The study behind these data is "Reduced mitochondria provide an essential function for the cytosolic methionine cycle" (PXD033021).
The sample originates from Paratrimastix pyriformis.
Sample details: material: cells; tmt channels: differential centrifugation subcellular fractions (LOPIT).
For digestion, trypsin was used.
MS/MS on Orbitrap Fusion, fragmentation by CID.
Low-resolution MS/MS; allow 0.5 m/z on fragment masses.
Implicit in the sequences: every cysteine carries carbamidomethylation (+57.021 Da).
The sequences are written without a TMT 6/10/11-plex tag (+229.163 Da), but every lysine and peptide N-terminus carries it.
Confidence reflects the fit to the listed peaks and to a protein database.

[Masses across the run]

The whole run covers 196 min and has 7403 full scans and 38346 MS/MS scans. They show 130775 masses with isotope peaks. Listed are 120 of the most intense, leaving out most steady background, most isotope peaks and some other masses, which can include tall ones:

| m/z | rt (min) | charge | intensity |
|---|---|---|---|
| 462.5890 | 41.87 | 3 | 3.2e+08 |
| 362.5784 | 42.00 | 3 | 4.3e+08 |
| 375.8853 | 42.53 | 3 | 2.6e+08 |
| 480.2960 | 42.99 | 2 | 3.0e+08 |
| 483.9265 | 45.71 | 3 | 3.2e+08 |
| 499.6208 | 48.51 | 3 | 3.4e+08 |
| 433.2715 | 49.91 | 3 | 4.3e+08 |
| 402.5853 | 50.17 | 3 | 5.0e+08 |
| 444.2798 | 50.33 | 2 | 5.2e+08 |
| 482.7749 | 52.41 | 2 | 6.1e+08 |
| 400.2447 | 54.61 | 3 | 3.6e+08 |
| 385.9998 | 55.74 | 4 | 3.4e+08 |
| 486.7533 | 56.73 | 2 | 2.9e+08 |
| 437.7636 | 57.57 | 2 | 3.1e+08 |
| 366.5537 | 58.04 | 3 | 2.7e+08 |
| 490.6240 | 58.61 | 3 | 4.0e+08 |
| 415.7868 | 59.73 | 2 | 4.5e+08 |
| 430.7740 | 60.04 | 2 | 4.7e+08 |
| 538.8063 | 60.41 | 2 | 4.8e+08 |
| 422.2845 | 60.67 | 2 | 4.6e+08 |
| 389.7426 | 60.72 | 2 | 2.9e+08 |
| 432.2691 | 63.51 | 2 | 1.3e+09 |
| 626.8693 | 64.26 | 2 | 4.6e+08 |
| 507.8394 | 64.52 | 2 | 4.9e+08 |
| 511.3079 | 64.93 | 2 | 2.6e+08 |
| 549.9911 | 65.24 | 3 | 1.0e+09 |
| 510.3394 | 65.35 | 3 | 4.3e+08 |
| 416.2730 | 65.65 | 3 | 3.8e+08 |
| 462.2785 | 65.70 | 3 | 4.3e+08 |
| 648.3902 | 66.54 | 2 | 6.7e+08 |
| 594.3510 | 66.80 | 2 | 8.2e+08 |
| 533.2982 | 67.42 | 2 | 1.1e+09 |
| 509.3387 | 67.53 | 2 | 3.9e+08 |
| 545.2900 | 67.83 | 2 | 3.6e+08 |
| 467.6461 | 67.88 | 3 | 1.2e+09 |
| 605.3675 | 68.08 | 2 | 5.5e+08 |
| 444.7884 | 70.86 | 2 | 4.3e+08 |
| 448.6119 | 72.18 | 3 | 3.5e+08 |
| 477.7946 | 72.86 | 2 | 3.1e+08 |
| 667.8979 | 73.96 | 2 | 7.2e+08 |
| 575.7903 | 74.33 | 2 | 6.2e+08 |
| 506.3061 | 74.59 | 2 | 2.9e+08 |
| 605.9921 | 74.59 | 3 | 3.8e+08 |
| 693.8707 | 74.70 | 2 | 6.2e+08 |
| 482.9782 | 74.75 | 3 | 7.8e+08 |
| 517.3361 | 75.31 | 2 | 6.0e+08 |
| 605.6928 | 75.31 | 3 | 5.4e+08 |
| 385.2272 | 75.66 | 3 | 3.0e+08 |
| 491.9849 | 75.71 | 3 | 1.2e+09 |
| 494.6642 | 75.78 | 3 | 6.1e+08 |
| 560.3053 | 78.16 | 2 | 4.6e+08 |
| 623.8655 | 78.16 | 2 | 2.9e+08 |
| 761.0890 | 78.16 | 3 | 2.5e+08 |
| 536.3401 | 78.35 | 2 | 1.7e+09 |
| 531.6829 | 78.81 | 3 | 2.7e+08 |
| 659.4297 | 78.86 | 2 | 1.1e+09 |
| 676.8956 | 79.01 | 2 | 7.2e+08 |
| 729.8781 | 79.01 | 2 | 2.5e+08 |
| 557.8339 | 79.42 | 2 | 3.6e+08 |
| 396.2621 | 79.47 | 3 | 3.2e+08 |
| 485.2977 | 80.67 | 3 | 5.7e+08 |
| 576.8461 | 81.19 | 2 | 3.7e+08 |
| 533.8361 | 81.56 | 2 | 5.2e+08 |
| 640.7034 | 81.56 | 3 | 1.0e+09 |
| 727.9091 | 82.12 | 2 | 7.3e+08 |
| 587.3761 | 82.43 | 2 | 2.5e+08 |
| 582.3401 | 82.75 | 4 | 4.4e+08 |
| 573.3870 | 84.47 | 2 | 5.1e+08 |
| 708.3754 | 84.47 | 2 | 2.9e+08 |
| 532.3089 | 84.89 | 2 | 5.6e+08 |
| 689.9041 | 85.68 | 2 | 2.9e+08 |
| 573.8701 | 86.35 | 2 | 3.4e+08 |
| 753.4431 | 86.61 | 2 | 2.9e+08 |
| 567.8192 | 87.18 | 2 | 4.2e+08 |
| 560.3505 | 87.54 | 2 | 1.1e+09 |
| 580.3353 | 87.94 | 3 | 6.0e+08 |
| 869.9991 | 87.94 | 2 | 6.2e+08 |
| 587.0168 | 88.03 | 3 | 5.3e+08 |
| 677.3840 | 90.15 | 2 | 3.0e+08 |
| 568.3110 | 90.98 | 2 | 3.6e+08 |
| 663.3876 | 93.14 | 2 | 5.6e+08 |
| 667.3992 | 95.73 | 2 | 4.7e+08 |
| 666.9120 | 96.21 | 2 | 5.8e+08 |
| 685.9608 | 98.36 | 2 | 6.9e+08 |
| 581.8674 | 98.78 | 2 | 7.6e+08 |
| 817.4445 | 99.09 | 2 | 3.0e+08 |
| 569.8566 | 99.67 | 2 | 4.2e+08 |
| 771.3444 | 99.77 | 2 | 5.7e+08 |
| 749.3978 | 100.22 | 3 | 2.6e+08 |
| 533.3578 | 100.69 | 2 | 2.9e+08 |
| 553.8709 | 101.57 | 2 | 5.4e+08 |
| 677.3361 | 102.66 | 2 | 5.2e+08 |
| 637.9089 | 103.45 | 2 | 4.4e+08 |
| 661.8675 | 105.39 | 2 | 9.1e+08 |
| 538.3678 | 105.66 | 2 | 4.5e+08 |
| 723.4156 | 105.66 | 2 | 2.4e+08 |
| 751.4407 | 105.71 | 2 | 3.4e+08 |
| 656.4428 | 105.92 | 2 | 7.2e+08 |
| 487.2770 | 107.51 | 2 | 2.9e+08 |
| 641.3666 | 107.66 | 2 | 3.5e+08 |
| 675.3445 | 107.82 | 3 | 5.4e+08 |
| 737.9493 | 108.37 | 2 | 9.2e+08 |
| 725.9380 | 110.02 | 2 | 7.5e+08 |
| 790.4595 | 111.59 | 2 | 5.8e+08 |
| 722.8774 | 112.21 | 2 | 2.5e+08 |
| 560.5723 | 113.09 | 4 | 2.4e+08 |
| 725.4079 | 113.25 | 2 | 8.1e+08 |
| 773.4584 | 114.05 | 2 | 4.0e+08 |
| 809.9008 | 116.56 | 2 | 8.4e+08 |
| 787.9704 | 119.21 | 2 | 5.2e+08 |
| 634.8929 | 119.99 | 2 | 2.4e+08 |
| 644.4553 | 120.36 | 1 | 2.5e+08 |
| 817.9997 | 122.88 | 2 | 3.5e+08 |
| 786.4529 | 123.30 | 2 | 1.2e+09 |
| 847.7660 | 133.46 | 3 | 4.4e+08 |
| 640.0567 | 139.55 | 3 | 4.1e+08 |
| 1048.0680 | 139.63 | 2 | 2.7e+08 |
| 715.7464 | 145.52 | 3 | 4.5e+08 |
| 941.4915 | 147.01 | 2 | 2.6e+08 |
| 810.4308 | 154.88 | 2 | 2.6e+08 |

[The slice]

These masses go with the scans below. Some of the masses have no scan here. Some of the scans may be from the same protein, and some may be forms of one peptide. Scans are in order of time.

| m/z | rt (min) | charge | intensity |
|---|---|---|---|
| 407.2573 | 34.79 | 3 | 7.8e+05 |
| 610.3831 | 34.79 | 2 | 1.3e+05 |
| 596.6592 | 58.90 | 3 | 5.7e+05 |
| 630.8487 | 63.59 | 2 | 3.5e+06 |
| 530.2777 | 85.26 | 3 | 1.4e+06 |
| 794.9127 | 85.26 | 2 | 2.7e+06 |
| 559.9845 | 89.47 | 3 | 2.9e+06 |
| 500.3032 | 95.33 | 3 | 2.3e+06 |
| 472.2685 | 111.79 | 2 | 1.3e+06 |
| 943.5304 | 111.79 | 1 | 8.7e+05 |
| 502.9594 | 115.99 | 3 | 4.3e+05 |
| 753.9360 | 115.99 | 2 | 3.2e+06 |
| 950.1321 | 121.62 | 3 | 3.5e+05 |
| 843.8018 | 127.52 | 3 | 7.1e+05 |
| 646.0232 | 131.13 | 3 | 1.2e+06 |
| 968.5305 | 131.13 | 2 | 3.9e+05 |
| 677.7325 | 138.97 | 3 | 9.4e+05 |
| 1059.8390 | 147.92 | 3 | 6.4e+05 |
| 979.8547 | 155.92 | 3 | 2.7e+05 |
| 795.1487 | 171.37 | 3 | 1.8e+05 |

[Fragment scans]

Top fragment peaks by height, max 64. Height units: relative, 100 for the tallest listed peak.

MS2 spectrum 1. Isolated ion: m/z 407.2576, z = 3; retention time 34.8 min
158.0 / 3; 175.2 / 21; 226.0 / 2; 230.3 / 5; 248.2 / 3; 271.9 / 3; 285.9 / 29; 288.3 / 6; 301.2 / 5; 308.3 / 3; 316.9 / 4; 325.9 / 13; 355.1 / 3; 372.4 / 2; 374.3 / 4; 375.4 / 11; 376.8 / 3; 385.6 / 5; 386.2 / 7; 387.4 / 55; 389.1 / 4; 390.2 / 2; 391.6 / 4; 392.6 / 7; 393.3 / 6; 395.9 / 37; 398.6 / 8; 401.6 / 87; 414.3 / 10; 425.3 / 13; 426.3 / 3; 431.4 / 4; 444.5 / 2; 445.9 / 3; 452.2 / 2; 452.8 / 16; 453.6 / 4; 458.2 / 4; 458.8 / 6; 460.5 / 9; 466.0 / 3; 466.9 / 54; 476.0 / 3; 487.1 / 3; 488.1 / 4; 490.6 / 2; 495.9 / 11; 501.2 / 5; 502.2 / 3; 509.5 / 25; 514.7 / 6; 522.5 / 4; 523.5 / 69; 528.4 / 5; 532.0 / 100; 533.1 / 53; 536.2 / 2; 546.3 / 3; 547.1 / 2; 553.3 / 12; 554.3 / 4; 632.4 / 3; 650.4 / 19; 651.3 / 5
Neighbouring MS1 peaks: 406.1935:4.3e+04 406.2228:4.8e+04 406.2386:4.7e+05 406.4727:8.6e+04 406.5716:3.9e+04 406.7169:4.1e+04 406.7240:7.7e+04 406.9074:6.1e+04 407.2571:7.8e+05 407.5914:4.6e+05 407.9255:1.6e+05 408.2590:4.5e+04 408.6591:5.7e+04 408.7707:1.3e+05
ID: ALRPQHLR
Assignment confidence: 0.99
Could also be: none
Matched peaks:
- 175.2: y1+
- 285.9: b3++
- 288.3: y2+
- 301.2: b1+
- 325.9: y5++
- 401.6: precursor-H2O+++
- 414.3: b2+
- 425.3: y3+
- 426.3: y3+ 13C
- 460.5: y7++
- 466.9: b6++
- 523.5: b7++
- 553.3: y4+
- 554.3: y4+ 13C
- 650.4: y5+
- 651.3: y5+ 13C

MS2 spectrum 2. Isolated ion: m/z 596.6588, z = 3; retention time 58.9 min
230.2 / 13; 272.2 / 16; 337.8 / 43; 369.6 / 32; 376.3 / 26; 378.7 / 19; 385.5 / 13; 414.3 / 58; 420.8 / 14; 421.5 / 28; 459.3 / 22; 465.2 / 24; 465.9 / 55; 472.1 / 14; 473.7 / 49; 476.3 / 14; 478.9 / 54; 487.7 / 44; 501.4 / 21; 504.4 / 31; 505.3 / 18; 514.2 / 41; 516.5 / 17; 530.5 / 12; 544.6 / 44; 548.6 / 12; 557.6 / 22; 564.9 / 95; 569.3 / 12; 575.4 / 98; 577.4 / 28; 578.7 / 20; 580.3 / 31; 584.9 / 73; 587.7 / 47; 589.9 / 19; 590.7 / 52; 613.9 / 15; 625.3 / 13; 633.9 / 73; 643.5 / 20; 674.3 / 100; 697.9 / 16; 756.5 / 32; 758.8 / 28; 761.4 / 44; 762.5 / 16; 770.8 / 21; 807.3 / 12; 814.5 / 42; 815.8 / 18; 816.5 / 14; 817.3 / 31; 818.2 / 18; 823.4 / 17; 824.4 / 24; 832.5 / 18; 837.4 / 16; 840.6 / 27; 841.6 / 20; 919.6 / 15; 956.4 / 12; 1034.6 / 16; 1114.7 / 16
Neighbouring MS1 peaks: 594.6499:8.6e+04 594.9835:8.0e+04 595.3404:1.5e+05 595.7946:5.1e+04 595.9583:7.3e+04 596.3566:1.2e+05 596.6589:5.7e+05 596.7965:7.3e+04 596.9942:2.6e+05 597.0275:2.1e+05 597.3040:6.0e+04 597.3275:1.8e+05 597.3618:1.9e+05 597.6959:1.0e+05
ID: SAAPSLAEASPPAHPR
Assignment confidence: 0.99
Could also be: none
Matched peaks:
- 272.2: y2+
- 337.8: y6++
- 459.3: b3+
- 478.9: b8++
- 514.2: b9++
- 577.4: y5+
- 590.7: precursor-H2O+++
- 643.5: b5+
- 674.3: y6+
- 756.5: b6+
- 758.8: b14++
- 761.4: y7+
- 762.5: y7+ 13C
- 832.5: y8+
- 956.4: b8+
- 1114.7: b10+

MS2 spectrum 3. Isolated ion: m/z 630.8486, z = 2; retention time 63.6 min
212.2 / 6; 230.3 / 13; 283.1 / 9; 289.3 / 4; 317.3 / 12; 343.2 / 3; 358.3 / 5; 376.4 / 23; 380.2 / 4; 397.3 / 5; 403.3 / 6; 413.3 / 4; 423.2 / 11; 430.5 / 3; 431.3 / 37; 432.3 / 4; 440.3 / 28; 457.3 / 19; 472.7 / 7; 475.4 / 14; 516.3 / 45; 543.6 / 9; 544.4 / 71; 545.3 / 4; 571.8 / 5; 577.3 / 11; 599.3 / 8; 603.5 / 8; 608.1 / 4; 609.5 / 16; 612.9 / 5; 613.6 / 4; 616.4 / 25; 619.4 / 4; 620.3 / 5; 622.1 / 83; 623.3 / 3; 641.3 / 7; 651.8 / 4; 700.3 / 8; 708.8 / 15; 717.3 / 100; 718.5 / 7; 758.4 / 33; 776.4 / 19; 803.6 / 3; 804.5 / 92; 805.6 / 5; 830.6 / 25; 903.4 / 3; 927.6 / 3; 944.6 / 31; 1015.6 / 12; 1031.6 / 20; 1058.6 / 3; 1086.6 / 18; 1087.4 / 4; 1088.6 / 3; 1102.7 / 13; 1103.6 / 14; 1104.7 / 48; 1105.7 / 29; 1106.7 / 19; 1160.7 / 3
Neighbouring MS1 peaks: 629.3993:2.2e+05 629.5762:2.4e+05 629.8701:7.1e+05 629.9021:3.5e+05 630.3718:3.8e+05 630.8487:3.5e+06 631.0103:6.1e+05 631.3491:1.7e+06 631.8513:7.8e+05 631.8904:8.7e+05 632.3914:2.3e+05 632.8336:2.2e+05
ID: SNLPYPNAR
Assignment confidence: 0.99
Could also be: none
Matched peaks:
- 289.3: a1+
- 317.3: b1+
- 343.2: y3-NH3+
- 403.3: a2+
- 413.3: b2-H2O+
- 431.3: b2+
- 432.3: b2+ 13C
- 440.3: y4-NH3+
- 457.3: y4+
- 516.3: a3+
- 544.4: b3+
- 545.3: b3+ 13C
- 620.3: y5+
- 622.1: precursor-H2O++
- 641.3: b4+
- 700.3: y6-NH3+
- 717.3: y6+
- 718.5: y6+ 13C
- 804.5: b5+
- 805.6: b5+ 13C
- 830.6: y7+
- 927.6: y8-NH3+
- 944.6: y8+
- 1015.6: b7+
- 1058.6: a8+
- 1086.6: b8+
- 1087.4: b8+ 13C

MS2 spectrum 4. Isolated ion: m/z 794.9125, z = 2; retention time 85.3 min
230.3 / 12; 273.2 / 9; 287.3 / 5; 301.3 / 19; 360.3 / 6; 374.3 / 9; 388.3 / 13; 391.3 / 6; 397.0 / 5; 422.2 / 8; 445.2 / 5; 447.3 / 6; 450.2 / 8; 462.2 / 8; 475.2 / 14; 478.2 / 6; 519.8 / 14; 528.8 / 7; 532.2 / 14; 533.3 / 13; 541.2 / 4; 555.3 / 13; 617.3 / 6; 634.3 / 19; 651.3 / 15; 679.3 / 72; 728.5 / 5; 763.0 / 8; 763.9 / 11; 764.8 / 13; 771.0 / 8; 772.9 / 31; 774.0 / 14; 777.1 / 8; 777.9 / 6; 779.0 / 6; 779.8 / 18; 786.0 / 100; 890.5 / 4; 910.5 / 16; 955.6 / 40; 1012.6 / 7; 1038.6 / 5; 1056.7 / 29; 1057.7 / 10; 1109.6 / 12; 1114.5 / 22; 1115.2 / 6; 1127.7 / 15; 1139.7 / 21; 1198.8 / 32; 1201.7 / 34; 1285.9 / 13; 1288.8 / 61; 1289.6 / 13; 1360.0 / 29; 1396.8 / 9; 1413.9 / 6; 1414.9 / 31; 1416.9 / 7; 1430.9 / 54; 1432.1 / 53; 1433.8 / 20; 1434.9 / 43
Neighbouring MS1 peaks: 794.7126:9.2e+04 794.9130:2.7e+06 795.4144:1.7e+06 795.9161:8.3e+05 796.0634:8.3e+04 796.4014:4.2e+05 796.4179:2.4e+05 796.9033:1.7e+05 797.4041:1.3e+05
ID: ASSGFLYTAASER
Assignment confidence: 0.99
Could also be: none
Matched peaks:
- 273.2: a1+
- 287.3: y2-NH3+
- 301.3: b1+
- 360.3: a2+
- 374.3: y3-NH3+
- 388.3: b2+
- 391.3: y3+
- 445.2: y4-NH3+
- 447.3: a3+
- 462.2: y4+
- 475.2: b3+
- 532.2: b4+
- 617.3: y6-NH3+
- 634.3: y6+
- 651.3: a5+
- 679.3: b5+
- 786.0: precursor-H2O++
- 910.5: y8+
- 955.6: b7+
- 1038.6: b8-H2O+
- 1056.7: b8+
- 1109.6: b9-H2O+
- 1114.5: y10+
- 1127.7: b9+
- 1198.8: b10+
- 1201.7: y11+
- 1285.9: b11+
- 1288.8: y12+
- 1396.8: b12-H2O+
- 1414.9: b12+

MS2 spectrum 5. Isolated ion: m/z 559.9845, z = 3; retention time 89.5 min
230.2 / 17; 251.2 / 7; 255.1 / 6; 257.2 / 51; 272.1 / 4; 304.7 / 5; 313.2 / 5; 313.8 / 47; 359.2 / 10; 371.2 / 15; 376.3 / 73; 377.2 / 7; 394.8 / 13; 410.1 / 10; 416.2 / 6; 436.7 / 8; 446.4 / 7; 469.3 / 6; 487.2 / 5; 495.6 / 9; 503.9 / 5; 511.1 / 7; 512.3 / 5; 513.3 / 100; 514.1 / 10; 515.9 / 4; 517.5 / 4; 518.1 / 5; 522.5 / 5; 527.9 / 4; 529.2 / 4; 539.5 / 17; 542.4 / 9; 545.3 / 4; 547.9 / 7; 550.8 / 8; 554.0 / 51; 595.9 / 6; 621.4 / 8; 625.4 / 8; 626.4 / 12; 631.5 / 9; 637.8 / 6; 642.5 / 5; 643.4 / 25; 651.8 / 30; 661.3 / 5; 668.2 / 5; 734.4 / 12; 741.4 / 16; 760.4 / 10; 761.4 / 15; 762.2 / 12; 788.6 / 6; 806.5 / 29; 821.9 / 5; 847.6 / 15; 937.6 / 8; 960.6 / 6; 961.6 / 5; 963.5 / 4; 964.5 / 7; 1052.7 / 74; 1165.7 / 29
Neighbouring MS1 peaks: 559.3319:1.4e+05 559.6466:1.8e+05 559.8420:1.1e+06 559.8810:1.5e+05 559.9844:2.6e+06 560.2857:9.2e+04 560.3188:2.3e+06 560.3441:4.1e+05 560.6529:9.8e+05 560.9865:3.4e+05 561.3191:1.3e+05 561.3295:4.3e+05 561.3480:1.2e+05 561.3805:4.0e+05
ID: LAGATYMDIHK
Assignment confidence: 0.99
Could also be: none
Matched peaks:
- 257.2: y2++
- 359.2: y1-NH3+
- 371.2: y4++
- 376.3: y1+
- 377.2: y1+ 13C
- 394.8: b6-H2O++
- 436.7: y5++
- 469.3: b7++
- 513.3: y2+
- 514.1: y2+ 13C
- 542.4: b4+
- 554.0: precursor-H2O+++
- 625.4: b5-H2O+
- 626.4: y3+
- 643.4: b5+
- 651.8: b10++
- 741.4: y4+
- 806.5: b6+
- 937.6: b7+
- 1052.7: b8+
- 1165.7: b9+

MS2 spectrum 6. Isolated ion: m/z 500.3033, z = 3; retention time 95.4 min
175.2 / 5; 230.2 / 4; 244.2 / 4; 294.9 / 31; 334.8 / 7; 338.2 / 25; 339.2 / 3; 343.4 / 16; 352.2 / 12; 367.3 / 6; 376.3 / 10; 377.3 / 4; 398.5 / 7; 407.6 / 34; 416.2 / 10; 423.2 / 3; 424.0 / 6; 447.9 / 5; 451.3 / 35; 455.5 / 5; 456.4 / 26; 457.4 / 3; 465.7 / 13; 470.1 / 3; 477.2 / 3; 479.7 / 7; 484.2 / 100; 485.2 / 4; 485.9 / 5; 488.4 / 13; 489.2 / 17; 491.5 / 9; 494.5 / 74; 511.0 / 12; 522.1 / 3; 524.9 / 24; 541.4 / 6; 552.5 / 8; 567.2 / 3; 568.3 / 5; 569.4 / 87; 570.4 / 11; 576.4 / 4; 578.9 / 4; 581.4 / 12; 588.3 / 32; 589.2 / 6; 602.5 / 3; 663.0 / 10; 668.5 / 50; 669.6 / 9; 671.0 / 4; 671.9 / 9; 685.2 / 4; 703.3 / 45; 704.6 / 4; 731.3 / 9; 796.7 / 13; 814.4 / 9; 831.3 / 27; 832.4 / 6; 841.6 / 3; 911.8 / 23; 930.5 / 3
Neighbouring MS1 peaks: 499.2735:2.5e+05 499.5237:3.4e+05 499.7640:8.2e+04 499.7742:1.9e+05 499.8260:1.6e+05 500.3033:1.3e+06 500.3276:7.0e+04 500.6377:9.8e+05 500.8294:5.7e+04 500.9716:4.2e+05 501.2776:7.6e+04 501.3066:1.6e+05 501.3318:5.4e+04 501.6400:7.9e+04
ID: LLLVQDHIYR
Assignment confidence: 0.99
Could also be: none
Matched peaks:
- 175.2: y1+
- 294.9: y4++
- 338.2: y2+
- 343.4: b1+ or y5-H2O++
- 352.2: y5++
- 416.2: y6++
- 451.3: y3+
- 456.4: b2+
- 457.4: b2+ 13C
- 465.7: y7++
- 494.5: precursor-H2O+++
- 524.9: b7++
- 541.4: a3+
- 569.4: b3+
- 570.4: b3+ 13C
- 578.9: y9++
- 581.4: b8++
- 588.3: y4+
- 589.2: y4+ 13C
- 663.0: b9++
- 668.5: b4+
- 669.6: b4+ 13C
- 703.3: y5+
- 796.7: b5+
- 814.4: y6-NH3+
- 831.3: y6+
- 832.4: y6+ 13C
- 930.5: y7+

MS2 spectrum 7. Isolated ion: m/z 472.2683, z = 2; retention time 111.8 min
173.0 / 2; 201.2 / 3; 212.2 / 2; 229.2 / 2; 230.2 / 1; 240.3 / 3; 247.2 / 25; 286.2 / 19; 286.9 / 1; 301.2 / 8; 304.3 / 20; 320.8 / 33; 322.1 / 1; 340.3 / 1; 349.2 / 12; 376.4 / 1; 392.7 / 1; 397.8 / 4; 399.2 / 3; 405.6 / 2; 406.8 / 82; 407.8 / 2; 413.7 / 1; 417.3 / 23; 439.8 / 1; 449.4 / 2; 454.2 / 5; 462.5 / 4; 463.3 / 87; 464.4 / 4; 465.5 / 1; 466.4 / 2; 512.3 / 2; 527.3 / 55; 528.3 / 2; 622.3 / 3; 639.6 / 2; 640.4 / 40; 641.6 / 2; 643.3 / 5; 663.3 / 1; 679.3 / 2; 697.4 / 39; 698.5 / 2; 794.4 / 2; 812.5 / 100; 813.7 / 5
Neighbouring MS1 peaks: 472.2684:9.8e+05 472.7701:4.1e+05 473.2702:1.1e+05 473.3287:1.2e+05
ID: APELGDL
Assignment confidence: 0.99
Could also be: none
Matched peaks:
- 229.2: y2-H2O+
- 247.2: y2+
- 286.2: y3-H2O+
- 301.2: b1+
- 304.3: y3+
- 399.2: y4-H2O+
- 417.3: y4+
- 463.3: precursor-H2O++
- 527.3: b3+
- 622.3: b4-H2O+
- 640.4: b4+
- 641.6: b4+ 13C
- 643.3: y6+
- 697.4: b5+
- 698.5: b5+ 13C
- 794.4: b6-H2O+
- 812.5: b6+

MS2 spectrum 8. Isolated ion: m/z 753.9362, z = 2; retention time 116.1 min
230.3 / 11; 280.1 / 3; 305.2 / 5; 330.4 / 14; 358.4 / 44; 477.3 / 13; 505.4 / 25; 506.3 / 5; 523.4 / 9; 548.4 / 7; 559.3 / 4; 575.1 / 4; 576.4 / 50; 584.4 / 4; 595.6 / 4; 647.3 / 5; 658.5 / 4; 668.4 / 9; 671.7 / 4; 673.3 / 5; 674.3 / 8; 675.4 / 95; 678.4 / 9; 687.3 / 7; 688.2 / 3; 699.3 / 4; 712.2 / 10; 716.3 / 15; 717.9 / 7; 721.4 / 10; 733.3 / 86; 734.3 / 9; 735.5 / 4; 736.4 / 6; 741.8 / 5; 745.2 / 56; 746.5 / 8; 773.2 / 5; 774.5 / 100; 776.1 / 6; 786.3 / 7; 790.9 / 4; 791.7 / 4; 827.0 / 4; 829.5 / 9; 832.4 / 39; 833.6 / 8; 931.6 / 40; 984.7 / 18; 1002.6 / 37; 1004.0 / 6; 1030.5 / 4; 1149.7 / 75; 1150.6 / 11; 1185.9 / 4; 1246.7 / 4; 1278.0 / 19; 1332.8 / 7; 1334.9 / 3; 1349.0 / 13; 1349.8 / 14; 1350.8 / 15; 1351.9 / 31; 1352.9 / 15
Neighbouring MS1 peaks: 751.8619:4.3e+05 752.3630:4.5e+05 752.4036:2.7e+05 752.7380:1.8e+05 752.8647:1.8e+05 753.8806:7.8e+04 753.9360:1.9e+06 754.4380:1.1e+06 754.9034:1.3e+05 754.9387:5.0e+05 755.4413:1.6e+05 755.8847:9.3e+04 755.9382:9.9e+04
ID: QFAVVPISNFR
Assignment confidence: 0.99
Could also be: none
Matched peaks:
- 305.2: y2-NH3+
- 330.4: a1+
- 358.4: b1+
- 477.3: a2+
- 505.4: b2+
- 523.4: y4+
- 548.4: a3+
- 559.3: b3-NH3+
- 576.4: b3+
- 658.5: b4-NH3+
- 675.4: b4+
- 733.3: y6+
- 734.3: y6+ 13C
- 745.2: precursor-H2O++
- 746.5: a5+
- 774.5: b5+
- 832.4: y7+
- 833.6: y7+ 13C
- 931.6: y8+
- 984.7: b7+
- 1002.6: y9+
- 1149.7: y10+
- 1150.6: y10+ 13C
- 1332.8: b10+

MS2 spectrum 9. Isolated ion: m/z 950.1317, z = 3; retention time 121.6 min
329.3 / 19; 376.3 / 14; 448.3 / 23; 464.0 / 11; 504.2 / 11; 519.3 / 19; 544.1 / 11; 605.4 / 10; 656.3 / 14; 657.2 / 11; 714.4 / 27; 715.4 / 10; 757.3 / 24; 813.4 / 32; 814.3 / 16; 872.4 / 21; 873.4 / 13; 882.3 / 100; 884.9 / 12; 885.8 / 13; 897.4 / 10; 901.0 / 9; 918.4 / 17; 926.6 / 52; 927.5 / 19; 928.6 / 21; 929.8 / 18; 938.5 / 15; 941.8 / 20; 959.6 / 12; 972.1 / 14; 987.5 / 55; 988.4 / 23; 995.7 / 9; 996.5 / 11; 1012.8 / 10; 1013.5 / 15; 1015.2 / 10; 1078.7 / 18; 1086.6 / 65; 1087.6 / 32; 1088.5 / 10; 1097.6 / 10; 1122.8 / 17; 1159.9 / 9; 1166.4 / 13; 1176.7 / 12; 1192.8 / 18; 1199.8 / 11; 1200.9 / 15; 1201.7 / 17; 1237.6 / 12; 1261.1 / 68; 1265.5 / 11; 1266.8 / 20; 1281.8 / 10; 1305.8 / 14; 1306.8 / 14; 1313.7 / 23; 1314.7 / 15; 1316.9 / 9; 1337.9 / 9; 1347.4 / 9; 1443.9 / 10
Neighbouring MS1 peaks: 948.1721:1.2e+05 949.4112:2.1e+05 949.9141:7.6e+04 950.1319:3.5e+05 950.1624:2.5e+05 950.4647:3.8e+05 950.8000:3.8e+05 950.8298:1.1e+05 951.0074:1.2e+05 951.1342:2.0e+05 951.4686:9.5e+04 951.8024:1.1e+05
ID: VPCGAVISYETENLVDDTHACLR
Assignment confidence: 0.99
Could also be: none
Matched peaks:
- 329.3: b1+
- 448.3: y3+
- 519.3: y4+
- 656.3: y5+
- 714.4: b5+
- 715.4: b5+ 13C
- 757.3: y6+
- 813.4: b6+
- 814.3: b6+ 13C
- 872.4: y7+
- 873.4: y7+ 13C
- 882.3: b14++
- 918.4: y15++
- 926.6: b7+
- 927.5: b7+ 13C
- 987.5: y8+
- 988.4: y8+ 13C
- 995.7: b8-H2O+
- 1013.5: b8+
- 1086.6: y9+
- 1087.6: y9+ 13C
- 1176.7: b9+
- 1261.1: y22++
- 1305.8: b10+
- 1313.7: y11+
- 1314.7: y11+ 13C
- 1337.9: b22++

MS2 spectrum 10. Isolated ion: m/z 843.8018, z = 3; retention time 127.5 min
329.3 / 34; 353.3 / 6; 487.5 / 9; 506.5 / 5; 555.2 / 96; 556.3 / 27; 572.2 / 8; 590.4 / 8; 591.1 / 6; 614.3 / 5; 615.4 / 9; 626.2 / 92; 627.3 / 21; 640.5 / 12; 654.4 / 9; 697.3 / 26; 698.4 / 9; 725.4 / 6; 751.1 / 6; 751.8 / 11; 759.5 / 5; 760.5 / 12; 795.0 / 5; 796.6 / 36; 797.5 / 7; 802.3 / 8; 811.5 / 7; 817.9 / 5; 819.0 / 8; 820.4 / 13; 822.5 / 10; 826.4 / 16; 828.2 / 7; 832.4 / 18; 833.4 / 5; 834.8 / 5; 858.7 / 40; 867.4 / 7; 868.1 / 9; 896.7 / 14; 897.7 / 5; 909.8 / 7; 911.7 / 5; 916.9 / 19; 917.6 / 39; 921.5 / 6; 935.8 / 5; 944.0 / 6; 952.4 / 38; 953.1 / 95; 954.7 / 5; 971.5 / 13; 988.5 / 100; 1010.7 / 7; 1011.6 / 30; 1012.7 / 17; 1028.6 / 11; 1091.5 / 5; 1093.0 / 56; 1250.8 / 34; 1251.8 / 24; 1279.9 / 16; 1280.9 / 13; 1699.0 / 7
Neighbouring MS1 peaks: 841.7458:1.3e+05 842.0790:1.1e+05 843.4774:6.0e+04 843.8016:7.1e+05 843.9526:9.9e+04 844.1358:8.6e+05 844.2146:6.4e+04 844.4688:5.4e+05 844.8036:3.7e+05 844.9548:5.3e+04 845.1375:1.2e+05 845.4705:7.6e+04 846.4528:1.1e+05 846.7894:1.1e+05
ID: SALNPLADPAAPTATLVAAPEGPR
Assignment confidence: 0.90
Could also be: none
Matched peaks:
- 329.3: y3+
- 555.2: y5+
- 556.3: y5+ 13C
- 615.4: b4+
- 626.2: y6+
- 627.3: y6+ 13C
- 640.5: y13++
- 697.3: y7+
- 698.4: y7+ 13C
- 751.1: y16-H2O++
- 751.8: b14-H2O++ or y16-NH3++
- 796.6: y8+
- 797.5: y8+ 13C
- 802.3: b15-H2O++
- 858.7: b16-H2O++
- 896.7: b7+
- 897.7: b7+ 13C
- 916.9: b17++
- 952.4: b18++
- 988.5: b19++
- 1010.7: y10+
- 1011.6: b8+
- 1012.7: b8+ 13C
- 1091.5: b9-NH3+
- 1250.8: b11+
- 1251.8: b11+ 13C
- 1279.9: y13+
- 1280.9: y13+ 13C

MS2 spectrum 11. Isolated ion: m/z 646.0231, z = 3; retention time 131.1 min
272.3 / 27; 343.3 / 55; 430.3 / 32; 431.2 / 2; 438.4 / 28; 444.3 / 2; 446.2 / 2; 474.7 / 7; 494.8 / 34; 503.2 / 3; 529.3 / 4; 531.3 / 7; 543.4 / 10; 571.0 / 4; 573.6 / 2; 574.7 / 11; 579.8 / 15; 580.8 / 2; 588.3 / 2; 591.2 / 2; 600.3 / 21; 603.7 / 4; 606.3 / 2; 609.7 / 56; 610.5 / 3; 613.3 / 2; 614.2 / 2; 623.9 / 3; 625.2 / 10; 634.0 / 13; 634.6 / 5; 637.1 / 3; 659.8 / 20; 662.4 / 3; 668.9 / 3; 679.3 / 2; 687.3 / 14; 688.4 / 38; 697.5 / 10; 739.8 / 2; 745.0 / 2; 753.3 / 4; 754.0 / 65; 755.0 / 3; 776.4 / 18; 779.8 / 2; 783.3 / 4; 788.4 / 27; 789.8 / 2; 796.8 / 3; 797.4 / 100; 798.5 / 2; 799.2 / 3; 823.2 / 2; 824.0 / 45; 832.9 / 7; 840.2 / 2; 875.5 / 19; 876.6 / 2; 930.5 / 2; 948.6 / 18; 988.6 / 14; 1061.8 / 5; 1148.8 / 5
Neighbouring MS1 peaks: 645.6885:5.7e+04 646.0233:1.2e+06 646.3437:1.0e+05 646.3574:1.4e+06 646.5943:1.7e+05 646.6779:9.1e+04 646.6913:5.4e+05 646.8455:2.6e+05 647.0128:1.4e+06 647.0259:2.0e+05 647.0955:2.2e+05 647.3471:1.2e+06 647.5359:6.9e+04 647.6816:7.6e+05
ID: TIFANVLCTSGLSAPR
Assignment confidence: 0.99
Could also be: none
Matched peaks:
- 272.3: y2+ or y5++
- 343.3: y3+
- 430.3: y4+
- 431.2: y4+ 13C
- 438.4: b6++
- 444.3: b2+
- 474.7: y9++
- 494.8: b7++
- 531.3: y10++
- 543.4: y5+
- 574.7: b8++
- 600.3: y6+
- 625.2: b9++
- 659.8: b10-H2O++
- 662.4: b4+
- 668.9: b10++
- 687.3: y7+
- 688.4: b11-H2O++
- 697.5: b11++
- 754.0: b12++
- 776.4: b5+
- 788.4: y8+
- 797.4: b13++
- 824.0: b14-H2O++
- 875.5: b6+
- 876.6: b6+ 13C
- 948.6: y9+
- 988.6: b7+
- 1148.8: b8+

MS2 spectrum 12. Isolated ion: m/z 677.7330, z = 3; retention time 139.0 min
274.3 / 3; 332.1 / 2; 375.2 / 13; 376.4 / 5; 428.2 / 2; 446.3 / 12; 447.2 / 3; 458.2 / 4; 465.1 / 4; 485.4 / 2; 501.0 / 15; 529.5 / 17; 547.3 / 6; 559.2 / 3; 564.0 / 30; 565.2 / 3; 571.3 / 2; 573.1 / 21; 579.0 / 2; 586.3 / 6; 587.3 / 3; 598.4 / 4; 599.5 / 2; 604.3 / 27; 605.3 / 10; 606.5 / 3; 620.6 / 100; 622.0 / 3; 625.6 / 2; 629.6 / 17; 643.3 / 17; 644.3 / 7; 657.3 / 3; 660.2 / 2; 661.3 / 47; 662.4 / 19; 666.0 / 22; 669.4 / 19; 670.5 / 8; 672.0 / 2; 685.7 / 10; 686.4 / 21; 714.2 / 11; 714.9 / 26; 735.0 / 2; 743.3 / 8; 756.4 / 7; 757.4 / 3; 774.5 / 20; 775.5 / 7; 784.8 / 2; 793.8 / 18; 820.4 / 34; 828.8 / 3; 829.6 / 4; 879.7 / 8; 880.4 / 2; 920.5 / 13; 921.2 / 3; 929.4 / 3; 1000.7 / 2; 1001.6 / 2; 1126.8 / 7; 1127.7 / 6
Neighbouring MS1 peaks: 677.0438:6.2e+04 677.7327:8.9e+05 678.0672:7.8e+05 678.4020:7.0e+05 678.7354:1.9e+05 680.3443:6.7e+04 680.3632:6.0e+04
ID: ALALAPYAGSLLGGTATVR
Assignment confidence: 0.99
Could also be: none
Matched peaks:
- 375.2: y3+
- 428.2: y4-H2O+
- 446.3: y4+
- 447.2: y4+ 13C
- 485.4: b3+
- 501.0: b8++
- 529.5: b9++
- 547.3: y5+
- 564.0: b10-H2O++
- 573.1: b10++
- 586.3: y6-H2O+
- 598.4: b4+
- 599.5: b4+ 13C
- 604.3: y6+
- 605.3: y6+ 13C
- 620.6: b11-H2O++
- 629.6: b11++
- 643.3: y7-H2O+
- 661.3: y7+
- 662.4: y7+ 13C
- 669.4: b5+
- 670.5: b5+ 13C
- 686.4: b12++
- 714.9: b13++
- 756.4: y8-H2O+
- 774.5: y8+
- 775.5: y8+ 13C
- 793.8: b15++
- 820.4: b16-H2O++
- 879.7: b17++
- 920.5: b18-H2O++ or b18-NH3++
- 1000.7: b8+

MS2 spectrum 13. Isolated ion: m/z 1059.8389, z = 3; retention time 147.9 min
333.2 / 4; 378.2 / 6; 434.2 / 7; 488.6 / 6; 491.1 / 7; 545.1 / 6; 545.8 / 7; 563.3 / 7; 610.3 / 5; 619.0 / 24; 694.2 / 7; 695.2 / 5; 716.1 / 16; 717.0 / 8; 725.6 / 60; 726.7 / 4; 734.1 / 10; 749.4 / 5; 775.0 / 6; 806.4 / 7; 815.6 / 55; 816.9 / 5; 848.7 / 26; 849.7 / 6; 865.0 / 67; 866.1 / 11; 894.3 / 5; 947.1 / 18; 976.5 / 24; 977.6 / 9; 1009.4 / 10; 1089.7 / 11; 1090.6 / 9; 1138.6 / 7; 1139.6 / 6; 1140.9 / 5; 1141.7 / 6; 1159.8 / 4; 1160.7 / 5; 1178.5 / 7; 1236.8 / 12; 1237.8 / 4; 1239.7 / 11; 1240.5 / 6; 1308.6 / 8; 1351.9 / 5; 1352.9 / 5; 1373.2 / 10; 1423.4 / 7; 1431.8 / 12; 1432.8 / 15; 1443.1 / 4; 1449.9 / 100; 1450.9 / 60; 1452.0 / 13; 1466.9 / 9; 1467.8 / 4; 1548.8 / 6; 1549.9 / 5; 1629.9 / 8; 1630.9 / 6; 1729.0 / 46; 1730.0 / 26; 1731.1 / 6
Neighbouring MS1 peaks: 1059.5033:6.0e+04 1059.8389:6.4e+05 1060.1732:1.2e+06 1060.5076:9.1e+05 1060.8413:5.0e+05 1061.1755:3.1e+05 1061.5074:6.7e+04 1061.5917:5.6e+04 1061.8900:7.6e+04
ID: TETSTVQLFDDYVPLTEDAEMETGTR
Assignment confidence: 0.99
Could also be: none
Matched peaks:
- 333.2: y3+
- 434.2: y4+
- 563.3: y5+
- 619.0: b9++
- 694.2: y6+
- 725.6: y13++
- 734.1: b11++
- 749.4: b5+
- 775.0: y14++
- 806.4: y7-NH3+
- 815.6: b12++
- 848.7: b6+
- 849.7: b6+ 13C
- 865.0: b13++
- 894.3: y8+
- 976.5: b7+
- 977.6: b7+ 13C
- 1009.4: y9+
- 1089.7: b8+
- 1090.6: b8+ 13C
- 1138.6: y10+
- 1139.6: y10+ 13C
- 1178.5: b19++
- 1236.8: b9+
- 1237.8: b9+ 13C
- 1239.7: y11+
- 1240.5: y11+ 13C
- 1351.9: b10+
- 1352.9: y12+
- 1423.4: b23++
- 1431.8: y13-H2O+
- 1432.8: y13-NH3+
- 1449.9: y13+
- 1450.9: y13+ 13C
- 1466.9: b11+
- 1467.8: b11+ 13C
- 1548.8: y14+
- 1549.9: y14+ 13C
- 1629.9: b12+
- 1630.9: b12+ 13C
- 1729.0: b13+
- 1730.0: b13+ 13C

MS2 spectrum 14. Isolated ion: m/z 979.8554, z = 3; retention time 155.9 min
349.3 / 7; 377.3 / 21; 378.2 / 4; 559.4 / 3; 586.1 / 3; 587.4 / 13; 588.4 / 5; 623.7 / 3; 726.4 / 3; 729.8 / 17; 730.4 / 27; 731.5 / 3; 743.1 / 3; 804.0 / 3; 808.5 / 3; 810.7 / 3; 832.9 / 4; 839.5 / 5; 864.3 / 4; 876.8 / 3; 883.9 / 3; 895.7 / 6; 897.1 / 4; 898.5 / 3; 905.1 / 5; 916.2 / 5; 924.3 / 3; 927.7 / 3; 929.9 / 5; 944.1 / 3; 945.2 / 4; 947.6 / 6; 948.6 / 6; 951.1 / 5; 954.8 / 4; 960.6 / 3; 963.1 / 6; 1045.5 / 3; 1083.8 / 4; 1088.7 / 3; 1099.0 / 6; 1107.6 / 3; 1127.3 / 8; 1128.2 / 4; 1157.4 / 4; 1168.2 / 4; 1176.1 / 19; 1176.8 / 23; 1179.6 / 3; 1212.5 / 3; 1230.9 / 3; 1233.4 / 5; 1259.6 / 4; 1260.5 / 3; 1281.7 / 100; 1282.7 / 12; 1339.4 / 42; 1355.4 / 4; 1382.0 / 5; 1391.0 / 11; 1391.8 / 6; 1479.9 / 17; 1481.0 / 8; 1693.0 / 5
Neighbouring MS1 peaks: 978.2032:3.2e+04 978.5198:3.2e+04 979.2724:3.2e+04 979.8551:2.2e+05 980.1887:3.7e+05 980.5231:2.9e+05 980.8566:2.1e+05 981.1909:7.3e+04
ID: FPLPPLPVRPDETAAFFAGPGGPDSR
Assignment confidence: 0.80
Could also be: none
Matched peaks:
- 349.3: a1+
- 377.3: y3+ or b1+
- 559.4: a3+
- 587.4: b3+
- 730.4: b11++
- 960.6: y10+
- 1107.6: y11+
- 1127.3: b19++
- 1176.1: y23++ or b20++
- 1479.9: y15+
- 1481.0: y15+ 13C

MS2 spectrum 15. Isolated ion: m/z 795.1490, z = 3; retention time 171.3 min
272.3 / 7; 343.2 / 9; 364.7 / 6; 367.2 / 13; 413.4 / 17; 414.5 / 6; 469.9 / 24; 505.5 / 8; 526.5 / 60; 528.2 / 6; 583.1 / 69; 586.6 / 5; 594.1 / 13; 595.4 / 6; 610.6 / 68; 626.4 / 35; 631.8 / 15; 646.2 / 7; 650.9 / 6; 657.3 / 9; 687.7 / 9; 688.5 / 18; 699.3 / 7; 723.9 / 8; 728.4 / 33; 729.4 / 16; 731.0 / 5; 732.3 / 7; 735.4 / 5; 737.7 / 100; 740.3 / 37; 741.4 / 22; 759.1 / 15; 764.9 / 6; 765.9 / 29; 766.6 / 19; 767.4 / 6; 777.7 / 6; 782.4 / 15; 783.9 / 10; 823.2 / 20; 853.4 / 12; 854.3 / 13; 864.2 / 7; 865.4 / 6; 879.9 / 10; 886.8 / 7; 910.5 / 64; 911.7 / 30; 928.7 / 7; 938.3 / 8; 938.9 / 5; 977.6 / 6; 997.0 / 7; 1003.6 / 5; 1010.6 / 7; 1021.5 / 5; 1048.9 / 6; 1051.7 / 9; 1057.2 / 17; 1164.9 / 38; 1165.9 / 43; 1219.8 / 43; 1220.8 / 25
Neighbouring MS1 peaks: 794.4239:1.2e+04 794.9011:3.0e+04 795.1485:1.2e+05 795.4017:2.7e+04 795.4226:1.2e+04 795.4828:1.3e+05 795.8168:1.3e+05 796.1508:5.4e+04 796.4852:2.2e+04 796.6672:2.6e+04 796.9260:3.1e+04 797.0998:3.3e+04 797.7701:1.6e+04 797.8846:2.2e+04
ID: AALTAAPILLPLVGLNPDAAPR
Assignment confidence: 0.99
Could also be: none
Matched peaks:
- 272.3: y2+
- 343.2: y3+
- 413.4: b7++
- 469.9: b8++
- 505.5: y10++
- 526.5: b9++
- 583.1: b10++
- 586.6: b4+
- 610.6: y12++
- 626.4: y6+
- 631.8: b11++
- 657.3: b5+
- 723.9: y14++
- 728.4: b6+
- 729.4: b6+ 13C
- 737.7: b13++
- 740.3: y7+
- 741.4: y7+ 13C
- 765.9: b14++
- 853.4: y8+
- 864.2: y17++
- 879.9: b16++
- 910.5: y9+
- 911.7: y9+ 13C
- 1051.7: b9+
- 1164.9: b10+
- 1219.8: y12+
- 1220.8: y12+ 13C

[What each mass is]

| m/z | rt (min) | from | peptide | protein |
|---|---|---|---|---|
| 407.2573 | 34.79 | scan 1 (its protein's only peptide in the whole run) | ALRPQHLR | Vint domain-containing protein (A0ABQ8UNB4) (rests on one peptide) |
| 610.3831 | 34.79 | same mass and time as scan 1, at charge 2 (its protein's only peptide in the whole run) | ALRPQHLR | Vint domain-containing protein (A0ABQ8UNB4) (rests on one peptide) |
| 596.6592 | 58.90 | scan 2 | SAAPSLAEASPPAHPR | Nuclear pore complex protein (A0ABQ8UPK1) |
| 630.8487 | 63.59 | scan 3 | SNLPYPNAR | Probable imidazolonepropionase (A0ABQ8UUS8) |
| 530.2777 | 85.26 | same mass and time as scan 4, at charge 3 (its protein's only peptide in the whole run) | ASSGFLYTAASER | Uncharacterized protein (A0ABQ8UQ65) (rests on one peptide) |
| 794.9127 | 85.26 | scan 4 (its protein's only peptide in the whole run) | ASSGFLYTAASER | Uncharacterized protein (A0ABQ8UQ65) (rests on one peptide) |
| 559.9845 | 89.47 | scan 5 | LAGATYMDIHK | Probable imidazolonepropionase (A0ABQ8UUS8) |
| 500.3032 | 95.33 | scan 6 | LLLVQDHIYR | CNH domain-containing protein (A0ABQ8UPQ9) |
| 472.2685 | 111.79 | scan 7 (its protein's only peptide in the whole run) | APELGDL | Transcription elongation factor 1 homolog (A0ABQ8UNZ5) (rests on one peptide) |
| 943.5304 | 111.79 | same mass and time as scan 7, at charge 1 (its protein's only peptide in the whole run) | APELGDL | Transcription elongation factor 1 homolog (A0ABQ8UNZ5) (rests on one peptide) |
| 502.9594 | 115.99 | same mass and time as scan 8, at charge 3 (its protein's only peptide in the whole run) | QFAVVPISNFR | Cytidine deaminase (A0ABQ8UWF9) (rests on one peptide) |
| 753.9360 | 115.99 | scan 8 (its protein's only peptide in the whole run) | QFAVVPISNFR | Cytidine deaminase (A0ABQ8UWF9) (rests on one peptide) |
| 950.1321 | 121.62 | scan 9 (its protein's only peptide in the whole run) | VPCGAVISYETENLVDDTHACLR | D-alanine--D-alanine ligase (A0ABQ8US99) (rests on one peptide) |
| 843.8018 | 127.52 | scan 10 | SALNPLADPAAPTATLVAAPEGPR | Serine/threonine-protein phosphatase (A0ABQ8UF97) |
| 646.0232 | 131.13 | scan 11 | TIFANVLCTSGLSAPR | CNH domain-containing protein (A0ABQ8UPQ9) |
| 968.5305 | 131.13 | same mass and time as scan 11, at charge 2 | TIFANVLCTSGLSAPR | CNH domain-containing protein (A0ABQ8UPQ9) |
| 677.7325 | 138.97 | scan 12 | ALALAPYAGSLLGGTATVR | Nuclear pore complex protein (A0ABQ8UPK1) |
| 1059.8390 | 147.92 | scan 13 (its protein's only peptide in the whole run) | TETSTVQLFDDYVPLTEDAEMETGTR | Ribonuclease P/MRP protein subunit RPP20 (A0ABQ8UTW7) (rests on one peptide) |
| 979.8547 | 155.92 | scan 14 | FPLPPLPVRPDETAAFFAGPGGPDSR (uncertain) | Serine/threonine-protein phosphatase (A0ABQ8UF97), if the peptide is right |
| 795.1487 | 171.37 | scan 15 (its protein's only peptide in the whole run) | AALTAAPILLPLVGLNPDAAPR | Guanylate cyclase domain-containing protein (A0ABQ8UF41) (rests on one peptide) |

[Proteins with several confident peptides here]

- Scans 2 and 12: 2 peptides of Nuclear pore complex protein (PAPYR_4394, A0ABQ8UPK1). These scans cover residues 2398-2432 of its 3324 residues.
- Scans 3 and 5: 2 peptides of Probable imidazolonepropionase (PAPYR_72, A0ABQ8UUS8). These scans cover residues 105-115 and 316-324 of its 426 residues.
- Scans 6 and 11: 2 peptides of CNH domain-containing protein (PAPYR_4452, A0ABQ8UPQ9). These scans cover residues 345-354 and 487-502 of its 624 residues.